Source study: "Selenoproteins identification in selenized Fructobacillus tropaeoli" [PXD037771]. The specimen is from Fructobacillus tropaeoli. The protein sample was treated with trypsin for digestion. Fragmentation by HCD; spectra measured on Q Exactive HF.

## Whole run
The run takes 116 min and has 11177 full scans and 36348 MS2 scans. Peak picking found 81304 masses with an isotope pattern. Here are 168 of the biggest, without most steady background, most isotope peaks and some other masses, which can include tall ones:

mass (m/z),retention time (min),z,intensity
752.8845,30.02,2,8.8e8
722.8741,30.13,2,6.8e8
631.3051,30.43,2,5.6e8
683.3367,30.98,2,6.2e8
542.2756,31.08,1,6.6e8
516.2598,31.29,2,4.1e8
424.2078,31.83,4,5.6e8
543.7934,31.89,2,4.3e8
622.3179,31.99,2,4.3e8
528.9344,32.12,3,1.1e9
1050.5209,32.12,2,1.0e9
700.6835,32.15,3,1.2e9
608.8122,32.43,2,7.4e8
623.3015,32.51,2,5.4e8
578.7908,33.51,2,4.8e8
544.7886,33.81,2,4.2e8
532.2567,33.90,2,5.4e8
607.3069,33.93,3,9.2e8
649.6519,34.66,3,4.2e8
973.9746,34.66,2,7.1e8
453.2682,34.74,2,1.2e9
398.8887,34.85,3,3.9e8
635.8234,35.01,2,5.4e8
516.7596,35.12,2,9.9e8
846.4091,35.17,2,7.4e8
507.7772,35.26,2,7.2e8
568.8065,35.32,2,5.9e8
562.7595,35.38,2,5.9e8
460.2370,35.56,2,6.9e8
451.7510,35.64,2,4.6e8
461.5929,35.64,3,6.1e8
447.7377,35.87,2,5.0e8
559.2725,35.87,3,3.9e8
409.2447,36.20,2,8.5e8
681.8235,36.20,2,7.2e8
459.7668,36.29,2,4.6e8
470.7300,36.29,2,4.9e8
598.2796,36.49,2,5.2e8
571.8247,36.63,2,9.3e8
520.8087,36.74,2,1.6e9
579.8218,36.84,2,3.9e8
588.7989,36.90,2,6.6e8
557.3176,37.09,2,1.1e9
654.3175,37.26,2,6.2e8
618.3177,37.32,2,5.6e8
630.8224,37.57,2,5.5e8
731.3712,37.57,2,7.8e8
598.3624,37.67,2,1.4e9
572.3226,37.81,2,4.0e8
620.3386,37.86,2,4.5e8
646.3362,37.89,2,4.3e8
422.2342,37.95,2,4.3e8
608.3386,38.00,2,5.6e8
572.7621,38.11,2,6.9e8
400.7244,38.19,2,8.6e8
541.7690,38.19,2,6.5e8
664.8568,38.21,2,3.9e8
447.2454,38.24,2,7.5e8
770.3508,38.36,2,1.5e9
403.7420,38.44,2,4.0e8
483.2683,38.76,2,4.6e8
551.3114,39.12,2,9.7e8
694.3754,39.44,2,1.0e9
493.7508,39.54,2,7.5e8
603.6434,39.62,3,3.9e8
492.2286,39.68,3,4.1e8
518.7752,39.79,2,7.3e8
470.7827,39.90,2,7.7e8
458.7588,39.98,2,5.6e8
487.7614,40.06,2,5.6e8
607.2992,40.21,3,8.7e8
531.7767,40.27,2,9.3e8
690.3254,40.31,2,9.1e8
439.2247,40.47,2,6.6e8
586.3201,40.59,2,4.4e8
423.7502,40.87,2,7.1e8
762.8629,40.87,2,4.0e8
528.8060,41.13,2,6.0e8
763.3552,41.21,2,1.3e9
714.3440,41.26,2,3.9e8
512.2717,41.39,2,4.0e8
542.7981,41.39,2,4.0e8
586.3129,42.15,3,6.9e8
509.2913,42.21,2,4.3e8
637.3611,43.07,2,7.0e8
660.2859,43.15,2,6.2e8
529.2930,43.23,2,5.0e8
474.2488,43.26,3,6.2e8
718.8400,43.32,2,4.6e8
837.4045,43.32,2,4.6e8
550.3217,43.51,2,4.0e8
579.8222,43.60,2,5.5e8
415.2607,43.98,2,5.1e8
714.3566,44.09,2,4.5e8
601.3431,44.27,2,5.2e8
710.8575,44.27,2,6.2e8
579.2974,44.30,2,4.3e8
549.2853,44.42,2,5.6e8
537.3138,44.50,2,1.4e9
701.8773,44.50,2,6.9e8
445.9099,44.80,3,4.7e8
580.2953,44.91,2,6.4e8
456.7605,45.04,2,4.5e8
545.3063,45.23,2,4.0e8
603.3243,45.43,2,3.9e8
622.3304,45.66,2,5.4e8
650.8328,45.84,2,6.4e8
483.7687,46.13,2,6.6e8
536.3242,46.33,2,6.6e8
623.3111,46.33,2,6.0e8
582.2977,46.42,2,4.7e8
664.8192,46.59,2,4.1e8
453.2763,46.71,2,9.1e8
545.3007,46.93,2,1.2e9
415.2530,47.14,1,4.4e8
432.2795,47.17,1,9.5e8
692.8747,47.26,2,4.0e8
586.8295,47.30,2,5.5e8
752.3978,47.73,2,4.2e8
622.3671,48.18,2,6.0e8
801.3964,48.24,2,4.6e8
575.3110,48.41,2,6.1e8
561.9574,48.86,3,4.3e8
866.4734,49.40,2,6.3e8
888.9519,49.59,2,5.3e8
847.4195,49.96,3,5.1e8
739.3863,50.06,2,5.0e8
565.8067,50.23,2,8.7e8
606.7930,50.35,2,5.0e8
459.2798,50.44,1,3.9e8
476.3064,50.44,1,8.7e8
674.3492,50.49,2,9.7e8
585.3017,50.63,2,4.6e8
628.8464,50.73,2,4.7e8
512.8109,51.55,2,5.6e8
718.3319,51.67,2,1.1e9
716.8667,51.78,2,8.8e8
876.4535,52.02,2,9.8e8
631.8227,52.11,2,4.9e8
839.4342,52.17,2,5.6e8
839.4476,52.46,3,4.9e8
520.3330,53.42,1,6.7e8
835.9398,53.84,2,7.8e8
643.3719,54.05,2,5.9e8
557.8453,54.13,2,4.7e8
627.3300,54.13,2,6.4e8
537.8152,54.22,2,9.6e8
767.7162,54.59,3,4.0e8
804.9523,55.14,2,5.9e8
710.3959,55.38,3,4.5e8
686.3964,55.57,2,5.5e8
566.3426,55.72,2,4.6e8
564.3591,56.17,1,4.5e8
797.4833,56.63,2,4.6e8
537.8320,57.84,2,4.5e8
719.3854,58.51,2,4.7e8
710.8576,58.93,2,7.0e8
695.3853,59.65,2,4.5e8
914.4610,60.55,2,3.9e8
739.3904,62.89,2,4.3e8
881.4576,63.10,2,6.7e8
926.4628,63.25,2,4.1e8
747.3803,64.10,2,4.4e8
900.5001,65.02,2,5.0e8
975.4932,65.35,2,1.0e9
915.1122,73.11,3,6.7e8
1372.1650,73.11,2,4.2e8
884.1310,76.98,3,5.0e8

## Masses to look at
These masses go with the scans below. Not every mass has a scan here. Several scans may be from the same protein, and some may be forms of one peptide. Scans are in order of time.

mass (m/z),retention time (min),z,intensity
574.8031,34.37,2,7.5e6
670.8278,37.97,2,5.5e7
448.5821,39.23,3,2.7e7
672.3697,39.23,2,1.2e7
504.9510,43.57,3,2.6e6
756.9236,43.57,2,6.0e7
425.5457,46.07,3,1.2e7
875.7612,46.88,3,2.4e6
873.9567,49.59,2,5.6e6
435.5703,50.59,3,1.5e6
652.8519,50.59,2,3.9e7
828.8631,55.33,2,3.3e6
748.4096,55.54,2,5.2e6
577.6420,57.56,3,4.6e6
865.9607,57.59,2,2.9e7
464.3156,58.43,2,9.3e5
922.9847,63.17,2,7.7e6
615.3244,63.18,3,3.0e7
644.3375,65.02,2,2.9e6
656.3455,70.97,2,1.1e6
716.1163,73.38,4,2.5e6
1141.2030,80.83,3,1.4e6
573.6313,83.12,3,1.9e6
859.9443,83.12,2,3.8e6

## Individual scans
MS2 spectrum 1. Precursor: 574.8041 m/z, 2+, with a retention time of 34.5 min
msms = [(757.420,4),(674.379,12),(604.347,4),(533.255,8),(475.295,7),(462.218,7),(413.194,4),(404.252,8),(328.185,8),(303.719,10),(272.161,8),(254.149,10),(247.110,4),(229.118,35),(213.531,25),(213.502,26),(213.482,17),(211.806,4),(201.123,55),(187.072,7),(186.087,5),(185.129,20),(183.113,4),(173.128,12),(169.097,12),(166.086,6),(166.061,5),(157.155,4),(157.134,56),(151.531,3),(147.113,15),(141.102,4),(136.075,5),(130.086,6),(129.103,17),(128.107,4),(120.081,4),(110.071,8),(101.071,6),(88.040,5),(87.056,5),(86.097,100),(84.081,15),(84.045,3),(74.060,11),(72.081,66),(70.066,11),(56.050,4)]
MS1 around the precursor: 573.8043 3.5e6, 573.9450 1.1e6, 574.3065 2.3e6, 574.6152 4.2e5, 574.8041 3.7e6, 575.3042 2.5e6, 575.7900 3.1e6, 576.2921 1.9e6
Likeliest peptide: DLVM[+15.9949]AQATGVK
Posterior probability: 99%
Lower-ranked matches: n/a
Protein: Dihydroorotase (pyrC, A0A3F3H9V9)
Fragment matches: 147.113 -> y1; 404.252 -> y4; 475.295 -> y5; 674.379 -> y7; 229.118 -> b2; 328.185 -> b3; 129.103 -> y1-18; 130.086 -> y1-17; 757.420 -> y8-64; 88.040 -> a1; 201.123 -> a2; 247.110 -> internal-VM[+15.9949]; 72.081 -> V immonium; 74.060 -> T immonium; 84.045 -> Q-17 immonium; 84.081 -> K-17 immonium; 86.097 -> L/I immonium; 101.071 -> Q immonium

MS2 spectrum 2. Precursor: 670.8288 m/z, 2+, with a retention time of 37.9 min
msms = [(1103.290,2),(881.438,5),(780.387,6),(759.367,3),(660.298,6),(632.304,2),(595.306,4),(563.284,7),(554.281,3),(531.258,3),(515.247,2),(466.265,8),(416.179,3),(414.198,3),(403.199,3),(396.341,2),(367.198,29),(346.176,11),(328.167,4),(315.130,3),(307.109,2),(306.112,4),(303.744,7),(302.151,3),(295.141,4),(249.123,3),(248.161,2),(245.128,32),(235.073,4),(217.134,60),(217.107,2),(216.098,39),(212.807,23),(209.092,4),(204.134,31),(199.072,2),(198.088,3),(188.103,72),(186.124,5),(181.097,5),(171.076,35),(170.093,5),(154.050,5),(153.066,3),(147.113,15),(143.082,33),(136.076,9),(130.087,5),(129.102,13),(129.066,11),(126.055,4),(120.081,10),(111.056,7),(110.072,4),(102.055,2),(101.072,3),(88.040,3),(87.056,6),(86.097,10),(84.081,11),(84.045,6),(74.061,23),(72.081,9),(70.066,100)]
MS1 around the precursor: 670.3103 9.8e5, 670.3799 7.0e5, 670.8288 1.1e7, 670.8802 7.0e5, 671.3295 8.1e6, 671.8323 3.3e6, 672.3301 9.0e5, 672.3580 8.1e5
Likeliest peptide: NTPFTGQEVYGK
Posterior probability: 99%
Lower-ranked matches: n/a
Protein: Dihydroorotase (pyrC, A0A3F3H9V9)
Fragment matches: 147.113 -> y1; 204.134 -> y2; 367.198 -> y3; 466.265 -> y4; 595.306 -> y5; 780.387 -> y7; 881.438 -> y8; 563.284 -> y10^2; 216.098 -> b2; 129.102 -> y1-18; 130.087 -> y1-17; 186.124 -> y2-18; 554.281 -> y10-18^2; 198.088 -> b2-18; 199.072 -> b2-17; 295.141 -> b3-18; 87.056 -> a1; 188.103 -> a2; 217.134 -> internal-PF-28; 245.128 -> internal-PF; 249.123 -> internal-FT; 315.130 -> internal-GQE; 328.167 -> internal-TPF-18; 346.176 -> internal-TPF; 403.199 -> internal-PFTG; 414.198 -> internal-GQEV; 416.179 -> internal-TGQE; 531.258 -> internal-PFTGQ; 660.298 -> internal-PFTGQE; 70.066 -> P immonium; 72.081 -> V immonium; 74.061 -> T immonium; 84.045 -> E-18 immonium; 84.081 -> K-17 immonium; 101.072 -> Q immonium; 102.055 -> E immonium; 120.081 -> F immonium; 136.076 -> Y immonium

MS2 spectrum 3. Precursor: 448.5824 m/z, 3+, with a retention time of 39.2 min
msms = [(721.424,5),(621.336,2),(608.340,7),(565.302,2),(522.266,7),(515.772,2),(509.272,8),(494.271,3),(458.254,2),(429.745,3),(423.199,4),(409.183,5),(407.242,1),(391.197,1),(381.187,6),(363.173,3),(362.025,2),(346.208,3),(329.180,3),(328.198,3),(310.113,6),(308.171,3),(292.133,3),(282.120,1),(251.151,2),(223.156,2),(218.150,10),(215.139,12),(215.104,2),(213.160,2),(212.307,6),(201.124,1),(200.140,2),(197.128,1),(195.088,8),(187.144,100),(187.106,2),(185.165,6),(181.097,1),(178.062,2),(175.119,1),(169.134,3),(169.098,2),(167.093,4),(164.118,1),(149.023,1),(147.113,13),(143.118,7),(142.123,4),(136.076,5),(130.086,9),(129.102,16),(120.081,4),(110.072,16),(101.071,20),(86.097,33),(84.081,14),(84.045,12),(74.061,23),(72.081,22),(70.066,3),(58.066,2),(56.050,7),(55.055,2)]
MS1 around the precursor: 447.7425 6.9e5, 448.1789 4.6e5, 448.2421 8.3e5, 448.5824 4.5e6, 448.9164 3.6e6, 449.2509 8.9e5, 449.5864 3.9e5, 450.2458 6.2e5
Likeliest peptide: TLVDGHLVYQAK
Posterior probability: 99%
Lower-ranked matches: n/a
Protein: Dihydroorotase (pyrC, A0A3F3H9V9)
Fragment matches: 147.113 -> y1; 74.061 -> y1^2; 218.150 -> y2; 346.208 -> y3; 509.272 -> y4; 608.340 -> y5; 721.424 -> y6; 429.745 -> y7^2; 458.254 -> y8^2; 515.772 -> y9^2; 565.302 -> y10^2; 215.139 -> b2; 129.102 -> y1-18; 130.086 -> y1-17; 200.140 -> y2-18; 201.124 -> y2-17; 328.198 -> y3-18; 329.180 -> y3-17; 197.128 -> b2-18; 187.144 -> a2; 167.093 -> internal-GH-28; 185.165 -> internal-LV-28; 187.106 -> internal-VD-28; 195.088 -> internal-GH; 213.160 -> internal-LV; 215.104 -> internal-VD; 223.156 -> internal-HL-28; 251.151 -> internal-HL; 308.171 -> internal-GHL; 310.113 -> internal-DGH; 391.197 -> internal-VYQ; 407.242 -> internal-GHLV; 409.183 -> internal-VDGH; 423.199 -> internal-DGHL; 72.081 -> V immonium; 84.045 -> Q-17 immonium; 84.081 -> K-17 immonium; 86.097 -> L/I immonium; 101.071 -> Q immonium; 110.072 -> H immonium; 136.076 -> Y immonium

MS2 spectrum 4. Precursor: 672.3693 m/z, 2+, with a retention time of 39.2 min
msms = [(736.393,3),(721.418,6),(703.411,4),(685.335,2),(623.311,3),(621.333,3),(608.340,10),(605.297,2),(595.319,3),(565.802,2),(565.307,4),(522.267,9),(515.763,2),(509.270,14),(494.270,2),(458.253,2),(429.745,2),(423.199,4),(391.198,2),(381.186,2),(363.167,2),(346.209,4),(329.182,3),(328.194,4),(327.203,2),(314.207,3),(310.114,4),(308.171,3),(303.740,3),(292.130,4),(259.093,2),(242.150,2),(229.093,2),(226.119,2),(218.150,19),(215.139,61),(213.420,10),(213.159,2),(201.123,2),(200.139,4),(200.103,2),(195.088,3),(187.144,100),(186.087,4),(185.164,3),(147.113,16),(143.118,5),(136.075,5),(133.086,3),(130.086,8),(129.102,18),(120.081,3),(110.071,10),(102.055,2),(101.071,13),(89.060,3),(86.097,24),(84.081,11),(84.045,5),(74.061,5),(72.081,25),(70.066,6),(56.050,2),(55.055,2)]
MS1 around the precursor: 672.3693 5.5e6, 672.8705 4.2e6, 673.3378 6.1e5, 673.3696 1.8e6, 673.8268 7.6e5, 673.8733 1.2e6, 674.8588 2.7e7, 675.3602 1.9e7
Same neutral mass as scan 3, in a different charge state and at about the same time. The peaks in common include that scan's y3, y4, y5, y6, y7^2, y8^2, y9^2 and y10^2.
Likeliest peptide: TLVDGHLVYQAK
Posterior probability: 99%
Lower-ranked matches: n/a
Protein: Dihydroorotase (pyrC, A0A3F3H9V9)
Fragment matches: 147.113 -> y1; 218.150 -> y2; 346.209 -> y3; 509.270 -> y4; 608.340 -> y5; 721.418 -> y6; 429.745 -> y7^2; 458.253 -> y8^2; 515.763 -> y9^2; 565.307 -> y10^2; 215.139 -> b2; 314.207 -> b3; 623.311 -> b6; 736.393 -> b7; 129.102 -> y1-18; 130.086 -> y1-17; 200.139 -> y2-18; 201.123 -> y2-17; 329.182 -> y3-17; 605.297 -> b6-18; 74.061 -> a1; 187.144 -> a2; 595.319 -> a6; 185.164 -> internal-LV-28; 195.088 -> internal-GH; 200.103 -> internal-QA; 213.159 -> internal-LV; 292.130 -> internal-YQ; 308.171 -> internal-GHL; 310.114 -> internal-DGH; 363.167 -> internal-YQA; 391.198 -> internal-VYQ; 423.199 -> internal-DGHL; 72.081 -> V immonium; 84.045 -> Q-17 immonium; 84.081 -> K-17 immonium; 86.097 -> L/I immonium; 101.071 -> Q immonium; 110.071 -> H immonium; 136.075 -> Y immonium

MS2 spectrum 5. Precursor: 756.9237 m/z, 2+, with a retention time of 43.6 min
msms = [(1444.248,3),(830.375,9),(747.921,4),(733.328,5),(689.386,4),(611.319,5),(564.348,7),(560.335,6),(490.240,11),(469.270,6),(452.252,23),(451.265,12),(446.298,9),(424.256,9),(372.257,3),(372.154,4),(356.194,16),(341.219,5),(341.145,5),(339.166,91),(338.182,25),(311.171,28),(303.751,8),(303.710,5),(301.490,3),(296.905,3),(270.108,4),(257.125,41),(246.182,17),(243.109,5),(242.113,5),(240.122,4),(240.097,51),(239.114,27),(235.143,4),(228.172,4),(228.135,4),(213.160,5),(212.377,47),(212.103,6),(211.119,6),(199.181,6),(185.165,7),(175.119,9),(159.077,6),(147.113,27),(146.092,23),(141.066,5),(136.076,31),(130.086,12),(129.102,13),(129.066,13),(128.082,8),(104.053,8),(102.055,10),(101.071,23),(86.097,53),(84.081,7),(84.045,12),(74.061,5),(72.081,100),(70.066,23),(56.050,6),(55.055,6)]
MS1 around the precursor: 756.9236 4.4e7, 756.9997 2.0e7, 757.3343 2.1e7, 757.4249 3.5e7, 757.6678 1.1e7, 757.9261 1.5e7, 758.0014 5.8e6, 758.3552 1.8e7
Likeliest peptide: QQVLLNQENSLVK
Posterior probability: 99%
Lower-ranked matches: n/a
Protein: a variant or close relative of Dihydroorotase (pyrC, A0A3F3H9V9)
Fragment matches: 147.113 -> y1; 246.182 -> y2; 446.298 -> y4; 560.335 -> y5; 689.386 -> y6; 257.125 -> b2; 356.194 -> b3; 129.102 -> y1-18; 130.086 -> y1-17; 228.172 -> y2-18; 239.114 -> b2-18; 240.097 -> b2-17; 338.182 -> b3-18; 339.166 -> b3-17; 451.265 -> b4-18; 452.252 -> b4-17; 564.348 -> b5-18; 101.071 -> a1; 747.921 -> prec-18^2; 185.165 -> internal-VL-28; 213.160 -> internal-VL; 228.135 -> internal-QV; 243.109 -> internal-NQ; 341.219 -> internal-QVL; 372.154 -> internal-NQE; 72.081 -> V immonium; 84.045 -> E-18 immonium; 84.081 -> K-17 immonium; 86.097 -> L/I immonium; 102.055 -> E immonium

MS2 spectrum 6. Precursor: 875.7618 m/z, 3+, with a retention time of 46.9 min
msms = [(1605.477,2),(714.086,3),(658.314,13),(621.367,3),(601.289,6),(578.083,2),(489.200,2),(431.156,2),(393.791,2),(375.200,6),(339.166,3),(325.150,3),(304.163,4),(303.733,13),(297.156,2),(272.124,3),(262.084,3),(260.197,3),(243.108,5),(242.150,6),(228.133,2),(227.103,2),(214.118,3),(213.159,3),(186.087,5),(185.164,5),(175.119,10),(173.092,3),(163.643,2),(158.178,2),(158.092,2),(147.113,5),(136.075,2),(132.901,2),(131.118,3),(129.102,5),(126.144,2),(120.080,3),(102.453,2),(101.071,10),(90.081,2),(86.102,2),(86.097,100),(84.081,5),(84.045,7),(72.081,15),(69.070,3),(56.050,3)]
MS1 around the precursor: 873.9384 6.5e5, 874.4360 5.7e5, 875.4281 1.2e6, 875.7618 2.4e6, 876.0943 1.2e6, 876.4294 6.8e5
Likeliest peptide: VISAHLEDDSLIQGGVM[+15.9949]NAGPEAER at M+1
Posterior probability: 90%
Lower-ranked matches: n/a
Protein: Dihydroorotase (pyrC, A0A3F3H9V9)
Fragment matches: 175.119 -> y1; 304.163 -> y2; 375.200 -> y3; 601.289 -> y5; 658.314 -> y6; 213.159 -> b2; 621.367 -> b6; 158.092 -> y1-17; 185.164 -> a2; 186.087 -> internal-QG; 214.118 -> internal-GGV; 227.103 -> internal-PE; 242.150 -> internal-IQ; 243.108 -> internal-QGG; 262.084 -> internal-M[+15.9949]N; 72.081 -> V immonium; 84.045 -> E-18 immonium; 86.097 -> L/I immonium; 101.071 -> Q immonium

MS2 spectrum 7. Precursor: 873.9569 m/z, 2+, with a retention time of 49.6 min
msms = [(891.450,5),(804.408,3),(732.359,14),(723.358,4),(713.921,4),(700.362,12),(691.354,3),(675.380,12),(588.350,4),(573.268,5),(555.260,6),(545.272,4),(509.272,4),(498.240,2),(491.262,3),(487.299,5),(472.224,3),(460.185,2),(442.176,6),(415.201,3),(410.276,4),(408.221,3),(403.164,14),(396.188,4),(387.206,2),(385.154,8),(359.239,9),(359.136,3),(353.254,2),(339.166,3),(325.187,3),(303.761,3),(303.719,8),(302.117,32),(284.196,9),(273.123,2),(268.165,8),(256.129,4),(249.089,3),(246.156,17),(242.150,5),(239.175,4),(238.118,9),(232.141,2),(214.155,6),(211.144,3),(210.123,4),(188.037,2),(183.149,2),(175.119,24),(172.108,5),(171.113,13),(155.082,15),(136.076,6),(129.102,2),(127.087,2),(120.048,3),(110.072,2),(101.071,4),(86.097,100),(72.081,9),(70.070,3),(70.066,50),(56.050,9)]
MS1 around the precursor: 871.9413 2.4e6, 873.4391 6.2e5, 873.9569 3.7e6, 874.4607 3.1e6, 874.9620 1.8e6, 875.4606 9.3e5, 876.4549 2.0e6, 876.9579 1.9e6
Likeliest peptide: LGLPGM[+15.9949]TGLSESTQLAR
Posterior probability: 99%
Lower-ranked matches: n/a
Protein: Dihydroorotase (pyrC, A0A3F3H9V9)
Fragment matches: 175.119 -> y1; 246.156 -> y2; 359.239 -> y3; 487.299 -> y4; 588.350 -> y5; 675.380 -> y6; 891.450 -> y8; 732.359 -> y14^2; 171.113 -> b2; 284.196 -> b3; 700.362 -> y14-64^2; 723.358 -> y14-18^2; 127.087 -> internal-PG-28; 155.082 -> internal-PG; 183.149 -> internal-LP-28; 211.144 -> internal-LP; 214.155 -> internal-QL-28; 242.150 -> internal-QL; 249.089 -> internal-M[+15.9949]T; 268.165 -> internal-GLP; 302.117 -> internal-PGM[+15.9949]; 325.187 -> internal-GLPG; 403.164 -> internal-PGM[+15.9949]T; 415.201 -> internal-LPGM[+15.9949]; 460.185 -> internal-PGM[+15.9949]TG; 573.268 -> internal-PGM[+15.9949]TGL; 70.066 -> P immonium; 86.097 -> L/I immonium; 101.071 -> Q immonium

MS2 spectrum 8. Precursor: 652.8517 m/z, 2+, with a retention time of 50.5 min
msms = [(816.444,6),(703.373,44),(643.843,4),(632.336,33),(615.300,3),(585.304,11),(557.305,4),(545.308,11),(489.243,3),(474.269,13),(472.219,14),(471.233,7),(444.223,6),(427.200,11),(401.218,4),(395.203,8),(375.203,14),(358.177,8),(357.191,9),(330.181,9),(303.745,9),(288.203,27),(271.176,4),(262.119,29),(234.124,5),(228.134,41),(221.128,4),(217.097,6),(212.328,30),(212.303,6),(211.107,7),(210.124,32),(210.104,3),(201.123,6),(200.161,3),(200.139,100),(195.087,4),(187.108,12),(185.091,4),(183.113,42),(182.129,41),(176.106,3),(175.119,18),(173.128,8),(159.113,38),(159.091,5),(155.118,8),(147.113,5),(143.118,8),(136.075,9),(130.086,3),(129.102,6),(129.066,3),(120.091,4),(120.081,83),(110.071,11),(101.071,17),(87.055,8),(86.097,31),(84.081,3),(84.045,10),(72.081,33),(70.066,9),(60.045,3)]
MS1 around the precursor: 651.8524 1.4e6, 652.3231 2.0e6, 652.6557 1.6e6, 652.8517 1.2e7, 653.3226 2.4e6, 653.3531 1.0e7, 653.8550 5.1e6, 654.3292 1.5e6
Likeliest peptide: QVFNLASAGELR
Posterior probability: 99%
Lower-ranked matches: n/a
Protein: Dihydroorotase (pyrC, A0A3F3H9V9)
Fragment matches: 175.119 -> y1; 288.203 -> y2; 474.269 -> y4; 545.308 -> y5; 632.336 -> y6; 703.373 -> y7; 228.134 -> b2; 375.203 -> b3; 489.243 -> b4; 271.176 -> y2-17; 210.124 -> b2-18; 211.107 -> b2-17; 357.191 -> b3-18; 358.177 -> b3-17; 471.233 -> b4-18; 472.219 -> b4-17; 585.304 -> b5-17; 101.071 -> a1; 200.139 -> a2; 643.843 -> prec-18^2; 129.066 -> internal-AG; 234.124 -> internal-FN-28; 262.119 -> internal-FN; 60.045 -> S immonium; 72.081 -> V immonium; 84.045 -> E-18 immonium; 86.097 -> L/I immonium; 87.055 -> N immonium; 120.081 -> F immonium

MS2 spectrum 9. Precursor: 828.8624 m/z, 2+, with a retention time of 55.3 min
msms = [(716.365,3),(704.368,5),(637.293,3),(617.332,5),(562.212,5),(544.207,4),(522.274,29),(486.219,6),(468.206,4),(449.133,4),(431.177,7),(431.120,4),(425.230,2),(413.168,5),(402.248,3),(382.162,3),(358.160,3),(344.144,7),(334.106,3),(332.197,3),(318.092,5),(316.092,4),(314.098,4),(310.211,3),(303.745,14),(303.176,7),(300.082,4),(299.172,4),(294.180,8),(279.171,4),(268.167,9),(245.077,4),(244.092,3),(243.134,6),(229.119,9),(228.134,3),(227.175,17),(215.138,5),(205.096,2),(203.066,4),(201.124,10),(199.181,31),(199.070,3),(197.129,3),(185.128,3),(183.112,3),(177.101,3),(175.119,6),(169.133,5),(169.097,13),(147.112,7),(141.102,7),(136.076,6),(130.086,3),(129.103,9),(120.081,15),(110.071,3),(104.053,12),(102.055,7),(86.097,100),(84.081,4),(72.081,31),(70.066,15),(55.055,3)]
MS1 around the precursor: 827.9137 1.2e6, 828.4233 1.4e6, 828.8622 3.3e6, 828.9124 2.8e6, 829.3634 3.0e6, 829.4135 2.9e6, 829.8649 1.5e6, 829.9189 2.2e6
Likeliest peptide: LDDSMIETDDPMFK
Posterior probability: 99%
Lower-ranked matches: n/a
Protein: Dihydroorotase (pyrC, A0A3F3H9V9)
Fragment matches: 147.112 -> y1; 294.180 -> y2; 522.274 -> y4; 637.293 -> y5; 229.119 -> b2; 344.144 -> b3; 431.177 -> b4; 562.212 -> b5; 129.103 -> y1-18; 130.086 -> y1-17; 413.168 -> b4-18; 544.207 -> b5-18; 201.124 -> a2; 203.066 -> internal-DS; 215.138 -> internal-IE-28; 243.134 -> internal-IE; 300.082 -> internal-DDS-18; 318.092 -> internal-DDS; 334.106 -> internal-DSM; 449.133 -> internal-DDSM; 70.066 -> P immonium; 84.081 -> K-17 immonium; 86.097 -> L/I immonium; 102.055 -> E immonium; 104.053 -> M immonium; 120.081 -> F immonium

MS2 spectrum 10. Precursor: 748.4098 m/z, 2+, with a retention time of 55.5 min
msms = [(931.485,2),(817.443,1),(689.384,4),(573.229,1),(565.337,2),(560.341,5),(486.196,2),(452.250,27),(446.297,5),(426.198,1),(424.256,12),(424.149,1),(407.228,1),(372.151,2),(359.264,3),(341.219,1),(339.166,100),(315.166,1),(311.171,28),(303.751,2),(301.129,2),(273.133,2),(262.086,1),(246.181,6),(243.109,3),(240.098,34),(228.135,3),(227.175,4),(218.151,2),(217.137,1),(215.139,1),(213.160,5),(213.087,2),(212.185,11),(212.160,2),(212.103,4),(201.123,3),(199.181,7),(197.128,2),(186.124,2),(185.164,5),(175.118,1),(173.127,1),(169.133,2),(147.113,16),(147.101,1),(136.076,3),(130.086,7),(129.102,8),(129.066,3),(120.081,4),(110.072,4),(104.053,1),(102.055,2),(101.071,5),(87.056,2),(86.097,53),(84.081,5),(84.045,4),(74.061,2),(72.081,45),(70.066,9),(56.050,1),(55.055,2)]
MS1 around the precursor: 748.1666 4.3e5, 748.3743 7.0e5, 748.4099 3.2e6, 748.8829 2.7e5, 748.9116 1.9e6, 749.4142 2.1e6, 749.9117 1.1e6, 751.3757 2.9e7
Relative to scan 5, the neutral mass is about 17.03 Da lighter. Shared peaks include scan 5's y1, y2, y4, y5 and y6. Shifted by that mass: scan 5's b2 to 240.098, b3 to 339.166.
Likeliest peptide: [-17.0265]-QQVLLNQENSLVK
Posterior probability: 99%
Lower-ranked matches: n/a
Protein: a variant or close relative of Dihydroorotase (pyrC, A0A3F3H9V9)
Fragment matches: 147.113 -> y1; 246.181 -> y2; 359.264 -> y3; 446.297 -> y4; 560.341 -> y5; 689.384 -> y6; 817.443 -> y7; 931.485 -> y8; 240.098 -> b2; 339.166 -> b3; 452.250 -> b4; 565.337 -> b5; 129.102 -> y1-18; 130.086 -> y1-17; 84.045 -> a1; 212.103 -> a2; 311.171 -> a3; 424.256 -> a4; 173.127 -> internal-SL-28; 185.164 -> internal-VL-28; 199.181 -> internal-LL-28; 201.123 -> internal-SL; 213.160 -> internal-VL; 227.175 -> internal-LL; 228.135 -> internal-QV; 243.109 -> internal-NQ; 315.166 -> internal-NSL; 341.219 -> internal-QVL; 372.151 -> internal-NQE; 486.196 -> internal-NQEN; 72.081 -> V immonium; 84.081 -> K-17 immonium; 86.097 -> L/I immonium; 87.056 -> N immonium; 101.071 -> Q immonium; 102.055 -> E immonium

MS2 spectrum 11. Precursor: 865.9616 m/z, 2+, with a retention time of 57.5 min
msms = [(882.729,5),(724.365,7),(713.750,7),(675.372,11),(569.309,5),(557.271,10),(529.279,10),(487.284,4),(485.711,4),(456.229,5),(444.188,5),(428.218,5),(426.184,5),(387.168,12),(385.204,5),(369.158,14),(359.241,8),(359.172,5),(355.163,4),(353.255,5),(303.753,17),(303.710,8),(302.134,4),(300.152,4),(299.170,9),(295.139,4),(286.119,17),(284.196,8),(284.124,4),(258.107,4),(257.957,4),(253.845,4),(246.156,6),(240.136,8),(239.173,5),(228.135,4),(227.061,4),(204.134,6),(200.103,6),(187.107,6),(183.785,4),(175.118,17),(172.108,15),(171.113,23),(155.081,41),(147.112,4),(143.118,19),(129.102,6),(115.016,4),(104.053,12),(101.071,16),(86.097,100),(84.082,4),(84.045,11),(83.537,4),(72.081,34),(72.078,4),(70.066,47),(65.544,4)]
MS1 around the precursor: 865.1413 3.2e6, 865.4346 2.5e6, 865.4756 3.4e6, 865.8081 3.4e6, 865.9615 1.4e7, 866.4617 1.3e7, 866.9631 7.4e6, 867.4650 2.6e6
Compared with scan 7, this peptide measures about 15.99 Da lighter. Recurring here: that scan's b2, b3, y1, y2, y3 and y6. Moved by the same mass, divided by the ion's charge: scan 7's y14^2 to 724.365.
Likeliest peptide: LGLPGMTGLSESTQLAR
Posterior probability: 90%
Lower-ranked matches: n/a
Protein: Dihydroorotase (pyrC, A0A3F3H9V9)
Fragment matches: 175.118 -> y1; 246.156 -> y2; 359.241 -> y3; 675.372 -> y6; 724.365 -> y14^2; 171.113 -> b2; 284.196 -> b3; 569.309 -> b6; 143.118 -> a2; 155.081 -> internal-PG; 286.119 -> internal-PGM; 387.168 -> internal-PGMT; 444.188 -> internal-PGMTG; 557.271 -> internal-PGMTGL; 70.066 -> P immonium; 84.045 -> E-18 immonium; 86.097 -> L/I immonium; 101.071 -> Q immonium; 104.053 -> M immonium

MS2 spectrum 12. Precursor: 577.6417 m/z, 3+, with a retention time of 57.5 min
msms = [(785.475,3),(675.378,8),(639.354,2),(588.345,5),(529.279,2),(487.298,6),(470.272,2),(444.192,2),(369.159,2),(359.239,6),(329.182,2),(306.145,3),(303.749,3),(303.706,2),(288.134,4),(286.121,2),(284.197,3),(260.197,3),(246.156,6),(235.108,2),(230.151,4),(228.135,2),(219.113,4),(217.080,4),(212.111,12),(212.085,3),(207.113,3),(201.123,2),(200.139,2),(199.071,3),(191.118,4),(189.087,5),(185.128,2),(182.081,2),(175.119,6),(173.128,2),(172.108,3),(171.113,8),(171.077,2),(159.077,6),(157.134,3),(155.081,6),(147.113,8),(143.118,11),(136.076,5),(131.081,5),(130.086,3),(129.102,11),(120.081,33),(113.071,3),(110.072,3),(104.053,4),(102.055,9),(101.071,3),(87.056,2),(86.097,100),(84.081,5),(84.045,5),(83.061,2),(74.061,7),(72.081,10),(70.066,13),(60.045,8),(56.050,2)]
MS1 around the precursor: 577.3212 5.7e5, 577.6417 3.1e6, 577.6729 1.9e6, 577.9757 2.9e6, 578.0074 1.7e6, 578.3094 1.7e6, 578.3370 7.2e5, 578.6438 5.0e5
The same neutral mass as scan 11, at another charge and at about the same time. The peaks in common include scan 11's b2, b3, y1, y2, y3 and y6.
Likeliest peptide: LGLPGMTGLSESTQLAR
Posterior probability: 99%
Lower-ranked matches: n/a
Protein: Dihydroorotase (pyrC, A0A3F3H9V9)
Fragment matches: 175.119 -> y1; 246.156 -> y2; 359.239 -> y3; 487.298 -> y4; 588.345 -> y5; 675.378 -> y6; 171.113 -> b2; 284.197 -> b3; 470.272 -> y4-17; 143.118 -> a2; 131.081 -> internal-TG-28; 155.081 -> internal-PG; 157.134 -> internal-LA-28; 159.077 -> internal-TG; 171.077 -> internal-ST-18; 173.128 -> internal-LS-28; 185.128 -> internal-LA; 189.087 -> internal-ST; 199.071 -> internal-SE-18; 201.123 -> internal-LS; 217.080 -> internal-SE; 286.121 -> internal-PGM; 444.192 -> internal-PGMTG; 60.045 -> S immonium; 70.066 -> P immonium; 74.061 -> T immonium; 84.045 -> E-18 immonium; 86.097 -> L/I immonium; 101.071 -> Q immonium; 102.055 -> E immonium; 104.053 -> M immonium

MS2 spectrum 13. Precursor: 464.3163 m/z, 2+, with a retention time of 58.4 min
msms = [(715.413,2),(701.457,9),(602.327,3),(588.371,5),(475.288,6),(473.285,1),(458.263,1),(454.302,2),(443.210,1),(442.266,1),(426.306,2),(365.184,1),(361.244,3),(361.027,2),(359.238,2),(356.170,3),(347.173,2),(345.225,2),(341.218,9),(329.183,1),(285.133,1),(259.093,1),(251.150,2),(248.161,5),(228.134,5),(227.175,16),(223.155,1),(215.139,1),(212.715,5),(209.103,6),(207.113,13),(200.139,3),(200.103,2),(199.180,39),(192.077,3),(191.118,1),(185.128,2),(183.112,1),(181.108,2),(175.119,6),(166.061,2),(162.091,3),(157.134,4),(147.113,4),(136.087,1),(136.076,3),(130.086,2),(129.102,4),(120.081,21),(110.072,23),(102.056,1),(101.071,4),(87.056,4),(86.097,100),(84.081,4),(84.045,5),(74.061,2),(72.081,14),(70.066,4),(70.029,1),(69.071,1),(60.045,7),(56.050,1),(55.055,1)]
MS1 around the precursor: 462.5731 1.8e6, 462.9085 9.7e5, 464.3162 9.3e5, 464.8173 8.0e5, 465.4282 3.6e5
Likeliest peptide: LLLLNLTK
Posterior probability: 99%
Lower-ranked matches: n/a
Protein: histidine kinase (R53137_KAKDMLNK_01401, A0ABN9Z052)
Fragment matches: 147.113 -> y1; 248.161 -> y2; 361.244 -> y3; 475.288 -> y4; 588.371 -> y5; 701.457 -> y6; 227.175 -> b2; 129.102 -> y1-18; 130.086 -> y1-17; 458.263 -> y4-17; 199.180 -> a2; 200.139 -> internal-LN-28; 215.139 -> internal-LT; 228.134 -> internal-LN; 329.183 -> internal-NLT; 341.218 -> internal-LLN; 442.266 -> internal-LNLT; 454.302 -> internal-LLLN; 74.061 -> T immonium; 84.081 -> K-17 immonium; 86.097 -> L/I immonium; 87.056 -> N immonium

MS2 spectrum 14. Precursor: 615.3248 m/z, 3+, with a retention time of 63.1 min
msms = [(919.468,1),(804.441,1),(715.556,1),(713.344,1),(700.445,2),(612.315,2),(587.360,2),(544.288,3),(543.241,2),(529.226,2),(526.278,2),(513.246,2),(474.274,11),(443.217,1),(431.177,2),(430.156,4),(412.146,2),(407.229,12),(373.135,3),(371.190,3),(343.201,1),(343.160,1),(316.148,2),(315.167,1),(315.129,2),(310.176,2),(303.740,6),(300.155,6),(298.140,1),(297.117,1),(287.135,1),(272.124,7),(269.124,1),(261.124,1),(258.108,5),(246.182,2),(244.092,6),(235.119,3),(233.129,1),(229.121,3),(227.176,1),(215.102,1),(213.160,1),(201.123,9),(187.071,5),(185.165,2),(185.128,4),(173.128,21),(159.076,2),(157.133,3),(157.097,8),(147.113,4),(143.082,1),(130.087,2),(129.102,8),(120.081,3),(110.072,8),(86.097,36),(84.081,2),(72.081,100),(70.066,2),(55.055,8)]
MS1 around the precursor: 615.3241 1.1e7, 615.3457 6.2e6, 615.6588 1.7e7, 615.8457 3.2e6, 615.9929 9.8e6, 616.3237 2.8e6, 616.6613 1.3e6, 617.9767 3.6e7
Likeliest peptide: VGDAADIALVDFIHPYK
Posterior probability: 99%
Lower-ranked matches: n/a
Protein: Dihydroorotase (pyrC, A0A3F3H9V9)
Fragment matches: 147.113 -> y1; 310.176 -> y2; 407.229 -> y3; 544.288 -> y4; 804.441 -> y6; 919.468 -> y7; 157.097 -> b2; 272.124 -> b3; 343.160 -> b4; 529.226 -> b6; 713.344 -> b8; 130.087 -> y1-17; 526.278 -> y4-18; 129.102 -> a2; 315.167 -> a4; 143.082 -> internal-AA; 157.133 -> internal-IA-28; 159.076 -> internal-DA-28; 185.128 -> internal-IA; 185.165 -> internal-LV-28; 187.071 -> internal-DA; 213.160 -> internal-LV; 215.102 -> internal-VD; 229.121 -> internal-DI; 233.129 -> internal-PY-28; 235.119 -> internal-HP; 244.092 -> internal-GDA; 258.108 -> internal-DAA; 261.124 -> internal-PY; 300.155 -> internal-ADI; 315.129 -> internal-GDAA; 371.190 -> internal-AADI; 373.135 -> internal-DAAD; 513.246 -> internal-DFIH; 70.066 -> P immonium; 72.081 -> V immonium; 84.081 -> K-17 immonium; 86.097 -> L/I immonium; 110.072 -> H immonium; 120.081 -> F immonium
Probable co-eluting peptide: SLDDVLLPMVK (2+, m/z 615.34): 201.123 -> b2; 246.182 -> y2; 316.148 -> b3; 431.177 -> b4; 474.274 -> y4; 587.360 -> y5; 700.445 -> y6

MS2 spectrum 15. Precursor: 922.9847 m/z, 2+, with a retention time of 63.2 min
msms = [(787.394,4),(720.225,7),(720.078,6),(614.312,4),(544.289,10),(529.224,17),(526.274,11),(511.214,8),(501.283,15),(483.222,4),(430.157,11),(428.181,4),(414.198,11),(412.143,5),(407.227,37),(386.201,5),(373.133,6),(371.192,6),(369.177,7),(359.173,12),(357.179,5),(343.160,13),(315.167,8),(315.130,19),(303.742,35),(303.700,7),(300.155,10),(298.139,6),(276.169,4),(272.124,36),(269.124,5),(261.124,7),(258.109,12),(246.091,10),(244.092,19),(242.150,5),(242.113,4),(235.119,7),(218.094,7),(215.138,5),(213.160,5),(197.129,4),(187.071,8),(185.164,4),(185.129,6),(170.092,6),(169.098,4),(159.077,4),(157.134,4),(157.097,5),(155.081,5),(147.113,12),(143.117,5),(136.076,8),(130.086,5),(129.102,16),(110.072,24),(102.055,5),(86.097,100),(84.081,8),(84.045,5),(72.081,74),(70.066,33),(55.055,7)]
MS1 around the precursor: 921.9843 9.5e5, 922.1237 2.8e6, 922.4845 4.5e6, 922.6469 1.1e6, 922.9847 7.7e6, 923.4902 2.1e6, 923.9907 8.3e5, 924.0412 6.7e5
Likeliest peptide: VGDAADIALVDFIHPYK at M+1
Posterior probability: 99%
Lower-ranked matches: n/a
Protein: Dihydroorotase (pyrC, A0A3F3H9V9)
Fragment matches: 147.113 -> y1; 407.227 -> y3; 544.289 -> y4; 157.097 -> b2; 272.124 -> b3; 343.160 -> b4; 414.198 -> b5; 529.224 -> b6; 130.086 -> y1-17; 526.274 -> y4-18; 511.214 -> b6-18; 129.102 -> a2; 315.167 -> a4; 386.201 -> a5; 157.134 -> internal-IA-28; 159.077 -> internal-DA-28; 185.129 -> internal-IA; 185.164 -> internal-LV-28; 187.071 -> internal-DA; 213.160 -> internal-LV; 235.119 -> internal-HP; 244.092 -> internal-GDA; 258.109 -> internal-DAA; 261.124 -> internal-PY; 300.155 -> internal-ADI; 315.130 -> internal-GDAA; 371.192 -> internal-AADI; 373.133 -> internal-DAAD; 70.066 -> P immonium; 72.081 -> V immonium; 84.081 -> K-17 immonium; 86.097 -> L/I immonium; 110.072 -> H immonium; 136.076 -> Y immonium

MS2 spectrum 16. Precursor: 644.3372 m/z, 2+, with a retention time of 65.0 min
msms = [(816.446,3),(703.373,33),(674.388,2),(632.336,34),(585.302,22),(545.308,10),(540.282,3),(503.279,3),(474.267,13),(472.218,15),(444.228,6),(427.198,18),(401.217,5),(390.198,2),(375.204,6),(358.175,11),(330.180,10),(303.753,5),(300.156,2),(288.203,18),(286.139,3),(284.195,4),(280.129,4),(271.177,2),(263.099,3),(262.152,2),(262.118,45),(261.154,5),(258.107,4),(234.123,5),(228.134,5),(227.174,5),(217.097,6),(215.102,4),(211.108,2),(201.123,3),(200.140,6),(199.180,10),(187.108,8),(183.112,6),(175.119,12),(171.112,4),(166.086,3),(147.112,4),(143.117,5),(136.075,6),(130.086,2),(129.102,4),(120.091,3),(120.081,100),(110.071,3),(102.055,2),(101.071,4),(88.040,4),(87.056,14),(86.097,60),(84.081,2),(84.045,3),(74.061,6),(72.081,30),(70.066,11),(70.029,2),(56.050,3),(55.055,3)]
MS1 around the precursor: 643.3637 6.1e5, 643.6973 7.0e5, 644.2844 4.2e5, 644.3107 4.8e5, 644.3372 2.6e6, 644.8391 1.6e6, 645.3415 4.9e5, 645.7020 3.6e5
Compared with scan 8, this peptide measures about 17.03 Da lighter. Shared peaks include that scan's y1, y2, y4, y5, y6 and y7. Moved by the same mass: scan 8's b2 to 211.108, b3 to 358.175, b4 to 472.218.
Likeliest peptide: [-17.0265]-QVFNLASAGELR
Posterior probability: 99%
Lower-ranked matches: n/a
Protein: Dihydroorotase (pyrC, A0A3F3H9V9)
Fragment matches: 175.119 -> y1; 288.203 -> y2; 474.267 -> y4; 545.308 -> y5; 632.336 -> y6; 703.373 -> y7; 816.446 -> y8; 211.108 -> b2; 358.175 -> b3; 472.218 -> b4; 585.302 -> b5; 271.177 -> y2-17; 84.045 -> a1; 183.112 -> a2; 330.180 -> a3; 200.140 -> internal-NL-28; 228.134 -> internal-NL; 234.123 -> internal-FN-28; 258.107 -> internal-AGE; 262.118 -> internal-FN; 300.156 -> internal-GEL; 375.204 -> internal-FNL; 72.081 -> V immonium; 86.097 -> L/I immonium; 87.056 -> N immonium; 101.071 -> Q immonium; 102.055 -> E immonium; 120.081 -> F immonium

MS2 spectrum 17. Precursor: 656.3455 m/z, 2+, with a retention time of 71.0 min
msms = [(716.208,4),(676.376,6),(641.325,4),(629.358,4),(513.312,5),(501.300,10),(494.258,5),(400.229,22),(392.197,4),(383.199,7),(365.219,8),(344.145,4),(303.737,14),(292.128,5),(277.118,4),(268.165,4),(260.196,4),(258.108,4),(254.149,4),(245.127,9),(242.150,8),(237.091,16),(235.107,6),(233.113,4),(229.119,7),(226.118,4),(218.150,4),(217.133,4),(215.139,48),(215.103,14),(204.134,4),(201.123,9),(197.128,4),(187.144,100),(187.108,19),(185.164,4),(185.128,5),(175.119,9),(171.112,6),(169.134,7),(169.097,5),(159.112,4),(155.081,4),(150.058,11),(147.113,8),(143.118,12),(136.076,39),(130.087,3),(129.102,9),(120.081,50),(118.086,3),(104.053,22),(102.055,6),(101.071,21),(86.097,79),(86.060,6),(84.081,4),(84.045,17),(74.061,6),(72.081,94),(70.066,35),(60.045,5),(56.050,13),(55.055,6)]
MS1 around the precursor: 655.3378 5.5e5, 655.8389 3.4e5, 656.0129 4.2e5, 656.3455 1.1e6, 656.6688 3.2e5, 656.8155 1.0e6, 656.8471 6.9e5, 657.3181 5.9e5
Likeliest peptide: TLVEDLFEFAK
Posterior probability: 99%
Lower-ranked matches: n/a
Protein: histidine kinase (R53137_KAKDMLNK_01401, A0ABN9Z052)
Fragment matches: 147.113 -> y1; 218.150 -> y2; 365.219 -> y3; 494.258 -> y4; 641.325 -> y5; 215.139 -> b2; 129.102 -> y1-18; 130.087 -> y1-17; 201.123 -> y2-17; 197.128 -> b2-18; 74.061 -> a1; 187.144 -> a2; 229.119 -> internal-VE; 277.118 -> internal-FE; 344.145 -> internal-VED; 72.081 -> V immonium; 84.045 -> E-18 immonium; 84.081 -> K-17 immonium; 86.097 -> L/I immonium; 102.055 -> E immonium; 120.081 -> F immonium

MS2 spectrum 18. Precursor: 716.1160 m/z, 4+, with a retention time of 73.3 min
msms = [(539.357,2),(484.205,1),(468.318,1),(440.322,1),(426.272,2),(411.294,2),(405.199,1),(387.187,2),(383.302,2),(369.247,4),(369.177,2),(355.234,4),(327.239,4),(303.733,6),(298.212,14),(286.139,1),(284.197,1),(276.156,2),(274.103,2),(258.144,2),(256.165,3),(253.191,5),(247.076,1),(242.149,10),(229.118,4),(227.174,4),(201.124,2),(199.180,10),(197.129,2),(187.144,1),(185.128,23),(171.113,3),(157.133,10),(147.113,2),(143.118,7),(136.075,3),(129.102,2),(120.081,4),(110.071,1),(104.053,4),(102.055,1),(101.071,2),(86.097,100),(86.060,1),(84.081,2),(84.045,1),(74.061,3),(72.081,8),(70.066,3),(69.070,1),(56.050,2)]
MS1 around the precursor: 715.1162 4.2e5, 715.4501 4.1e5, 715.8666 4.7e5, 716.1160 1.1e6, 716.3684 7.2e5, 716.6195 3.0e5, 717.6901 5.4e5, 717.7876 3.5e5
Likeliest peptide: LALIAGLLDGTIDMIATDHAPHSEEEK at M+1
Posterior probability: 90%
Lower-ranked matches: n/a
Protein: Dihydroorotase (pyrC, A0A3F3H9V9)
Fragment matches: 147.113 -> y1; 74.061 -> y1^2; 276.156 -> y2; 405.199 -> y3; 185.128 -> b2; 298.212 -> b3; 411.294 -> b4; 539.357 -> b6; 129.102 -> y1-18; 258.144 -> y2-18; 387.187 -> y3-18; 157.133 -> a2; 383.302 -> a4; 143.118 -> internal-GL-28; 171.113 -> internal-GL; 199.180 -> internal-LI-28; 201.124 -> internal-LD-28; 227.174 -> internal-LI; 229.118 -> internal-LD; 242.149 -> internal-IAG; 247.076 -> internal-DM; 274.103 -> internal-DGT; 284.197 -> internal-GLL; 286.139 -> internal-LDG; 355.234 -> internal-LIAG; 369.247 -> internal-ALIA; 70.066 -> P immonium; 84.045 -> E-18 immonium; 84.081 -> K-17 immonium; 86.097 -> L/I immonium; 102.055 -> E immonium; 104.053 -> M immonium; 110.071 -> H immonium

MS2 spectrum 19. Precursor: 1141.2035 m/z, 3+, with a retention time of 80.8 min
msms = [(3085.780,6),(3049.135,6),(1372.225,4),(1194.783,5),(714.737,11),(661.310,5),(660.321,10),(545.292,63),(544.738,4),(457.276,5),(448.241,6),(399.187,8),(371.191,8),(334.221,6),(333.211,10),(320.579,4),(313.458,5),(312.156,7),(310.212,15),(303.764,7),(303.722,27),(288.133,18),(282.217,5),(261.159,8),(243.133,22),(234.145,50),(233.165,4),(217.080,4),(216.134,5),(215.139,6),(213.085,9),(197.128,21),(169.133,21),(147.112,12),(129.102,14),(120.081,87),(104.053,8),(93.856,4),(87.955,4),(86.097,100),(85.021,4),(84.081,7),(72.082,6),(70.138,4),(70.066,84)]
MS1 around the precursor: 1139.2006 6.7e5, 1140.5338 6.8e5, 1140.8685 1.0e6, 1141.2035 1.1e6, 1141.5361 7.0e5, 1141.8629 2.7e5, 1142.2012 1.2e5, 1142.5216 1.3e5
Likeliest peptide: unknown

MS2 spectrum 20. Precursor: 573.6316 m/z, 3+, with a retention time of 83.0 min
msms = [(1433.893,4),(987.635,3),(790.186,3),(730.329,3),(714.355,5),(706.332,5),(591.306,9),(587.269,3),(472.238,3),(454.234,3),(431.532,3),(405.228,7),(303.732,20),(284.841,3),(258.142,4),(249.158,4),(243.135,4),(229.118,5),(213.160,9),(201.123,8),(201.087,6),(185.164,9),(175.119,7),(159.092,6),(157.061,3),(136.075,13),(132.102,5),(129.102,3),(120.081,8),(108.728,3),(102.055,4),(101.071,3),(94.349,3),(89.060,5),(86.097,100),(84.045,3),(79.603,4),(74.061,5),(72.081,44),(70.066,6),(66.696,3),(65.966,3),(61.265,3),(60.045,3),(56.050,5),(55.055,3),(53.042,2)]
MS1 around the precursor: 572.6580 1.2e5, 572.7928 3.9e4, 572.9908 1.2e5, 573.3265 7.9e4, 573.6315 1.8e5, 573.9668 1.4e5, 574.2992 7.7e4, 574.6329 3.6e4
Likeliest peptide: SGLVDLDTVLDWMVR
Posterior probability: 90%
Lower-ranked matches: n/a
Protein: Dihydroorotase (pyrC, A0A3F3H9V9)
Fragment matches: 175.119 -> y1; 405.228 -> y3; 591.306 -> y4; 706.332 -> y5; 258.142 -> b3; 472.238 -> b5; 454.234 -> b5-18; 60.045 -> a1; 185.164 -> internal-LV-28; 201.123 -> internal-TV; 213.160 -> internal-LV; 229.118 -> internal-DL; 72.081 -> V immonium; 74.061 -> T immonium; 86.097 -> L/I immonium; 159.092 -> W immonium

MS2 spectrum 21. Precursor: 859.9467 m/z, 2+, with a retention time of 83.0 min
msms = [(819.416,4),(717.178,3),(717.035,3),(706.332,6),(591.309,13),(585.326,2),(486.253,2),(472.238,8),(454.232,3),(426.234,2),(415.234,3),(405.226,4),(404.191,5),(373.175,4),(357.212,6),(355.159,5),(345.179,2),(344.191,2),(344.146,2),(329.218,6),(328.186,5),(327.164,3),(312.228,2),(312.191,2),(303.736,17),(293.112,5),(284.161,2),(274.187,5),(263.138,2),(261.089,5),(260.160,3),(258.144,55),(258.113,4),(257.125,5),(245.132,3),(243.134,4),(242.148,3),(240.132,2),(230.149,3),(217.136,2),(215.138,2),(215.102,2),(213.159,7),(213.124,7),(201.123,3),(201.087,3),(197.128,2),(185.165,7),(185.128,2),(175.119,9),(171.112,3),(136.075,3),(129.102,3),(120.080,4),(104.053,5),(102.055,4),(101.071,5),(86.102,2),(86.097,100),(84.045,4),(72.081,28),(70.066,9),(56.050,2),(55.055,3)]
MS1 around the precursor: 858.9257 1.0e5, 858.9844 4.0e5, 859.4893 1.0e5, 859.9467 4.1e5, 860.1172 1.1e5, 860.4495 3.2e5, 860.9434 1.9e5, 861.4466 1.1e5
The same neutral mass as scan 20, in a different charge state and at about the same time. Shared peaks include scan 20's b3, b5, y1, y3, y4 and y5.
Likeliest peptide: SGLVDLDTVLDWMVR
Posterior probability: 99%
Lower-ranked matches: n/a
Protein: Dihydroorotase (pyrC, A0A3F3H9V9)
Fragment matches: 175.119 -> y1; 274.187 -> y2; 405.226 -> y3; 591.309 -> y4; 706.332 -> y5; 819.416 -> y6; 258.144 -> b3; 357.212 -> b4; 472.238 -> b5; 585.326 -> b6; 240.132 -> b3-18; 454.232 -> b5-18; 230.149 -> a3; 329.218 -> a4; 171.112 -> internal-GL; 185.165 -> internal-LV-28; 201.123 -> internal-TV; 213.159 -> internal-LV; 215.102 -> internal-VD; 328.186 -> internal-LVD; 344.146 -> internal-DLD; 72.081 -> V immonium; 86.097 -> L/I immonium; 104.053 -> M immonium

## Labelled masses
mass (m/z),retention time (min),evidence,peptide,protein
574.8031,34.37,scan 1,DLVM[+15.9949]AQATGVK,pyrC
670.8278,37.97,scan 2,NTPFTGQEVYGK,pyrC
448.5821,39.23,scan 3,TLVDGHLVYQAK,pyrC
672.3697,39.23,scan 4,TLVDGHLVYQAK,pyrC
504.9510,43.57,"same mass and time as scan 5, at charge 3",QQVLLNQENSLVK,a variant or close relative of pyrC
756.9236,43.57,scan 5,QQVLLNQENSLVK,a variant or close relative of pyrC
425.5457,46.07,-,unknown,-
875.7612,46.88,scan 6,VISAHLEDDSLIQGGVM[+15.9949]NAGPEAER at M+1,pyrC
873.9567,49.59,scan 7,LGLPGM[+15.9949]TGLSESTQLAR,pyrC
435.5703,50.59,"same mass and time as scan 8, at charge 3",QVFNLASAGELR,pyrC
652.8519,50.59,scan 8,QVFNLASAGELR,pyrC
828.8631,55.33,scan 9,LDDSMIETDDPMFK,pyrC
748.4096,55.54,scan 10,[-17.0265]-QQVLLNQENSLVK,a variant or close relative of pyrC
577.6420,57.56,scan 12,LGLPGMTGLSESTQLAR,pyrC
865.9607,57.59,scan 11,LGLPGMTGLSESTQLAR,pyrC
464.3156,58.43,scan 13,LLLLNLTK,histidine kinase (A0ABN9Z052)
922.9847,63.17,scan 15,VGDAADIALVDFIHPYK at M+1,pyrC
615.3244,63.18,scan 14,VGDAADIALVDFIHPYK,pyrC
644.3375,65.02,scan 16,[-17.0265]-QVFNLASAGELR,pyrC
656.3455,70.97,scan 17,TLVEDLFEFAK,histidine kinase (A0ABN9Z052)
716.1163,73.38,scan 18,LALIAGLLDGTIDMIATDHAPHSEEEK at M+1,pyrC
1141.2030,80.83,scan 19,unknown,-
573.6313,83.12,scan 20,SGLVDLDTVLDWMVR,pyrC
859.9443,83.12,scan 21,SGLVDLDTVLDWMVR,pyrC

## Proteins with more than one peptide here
- Scans 1, 2, 3, 4, 5, 6, 7, 8, 9, 10, 11, 12, 14, 15, 16, 18, 20 and 21: 11 peptides of Dihydroorotase (pyrC, A0A3F3H9V9) or of its close relatives.
- Scans 13 and 17: 2 peptides of histidine kinase (R53137_KAKDMLNK_01401, A0ABN9Z052). These scans cover residues 72-79 and 199-209 of its 375 residues.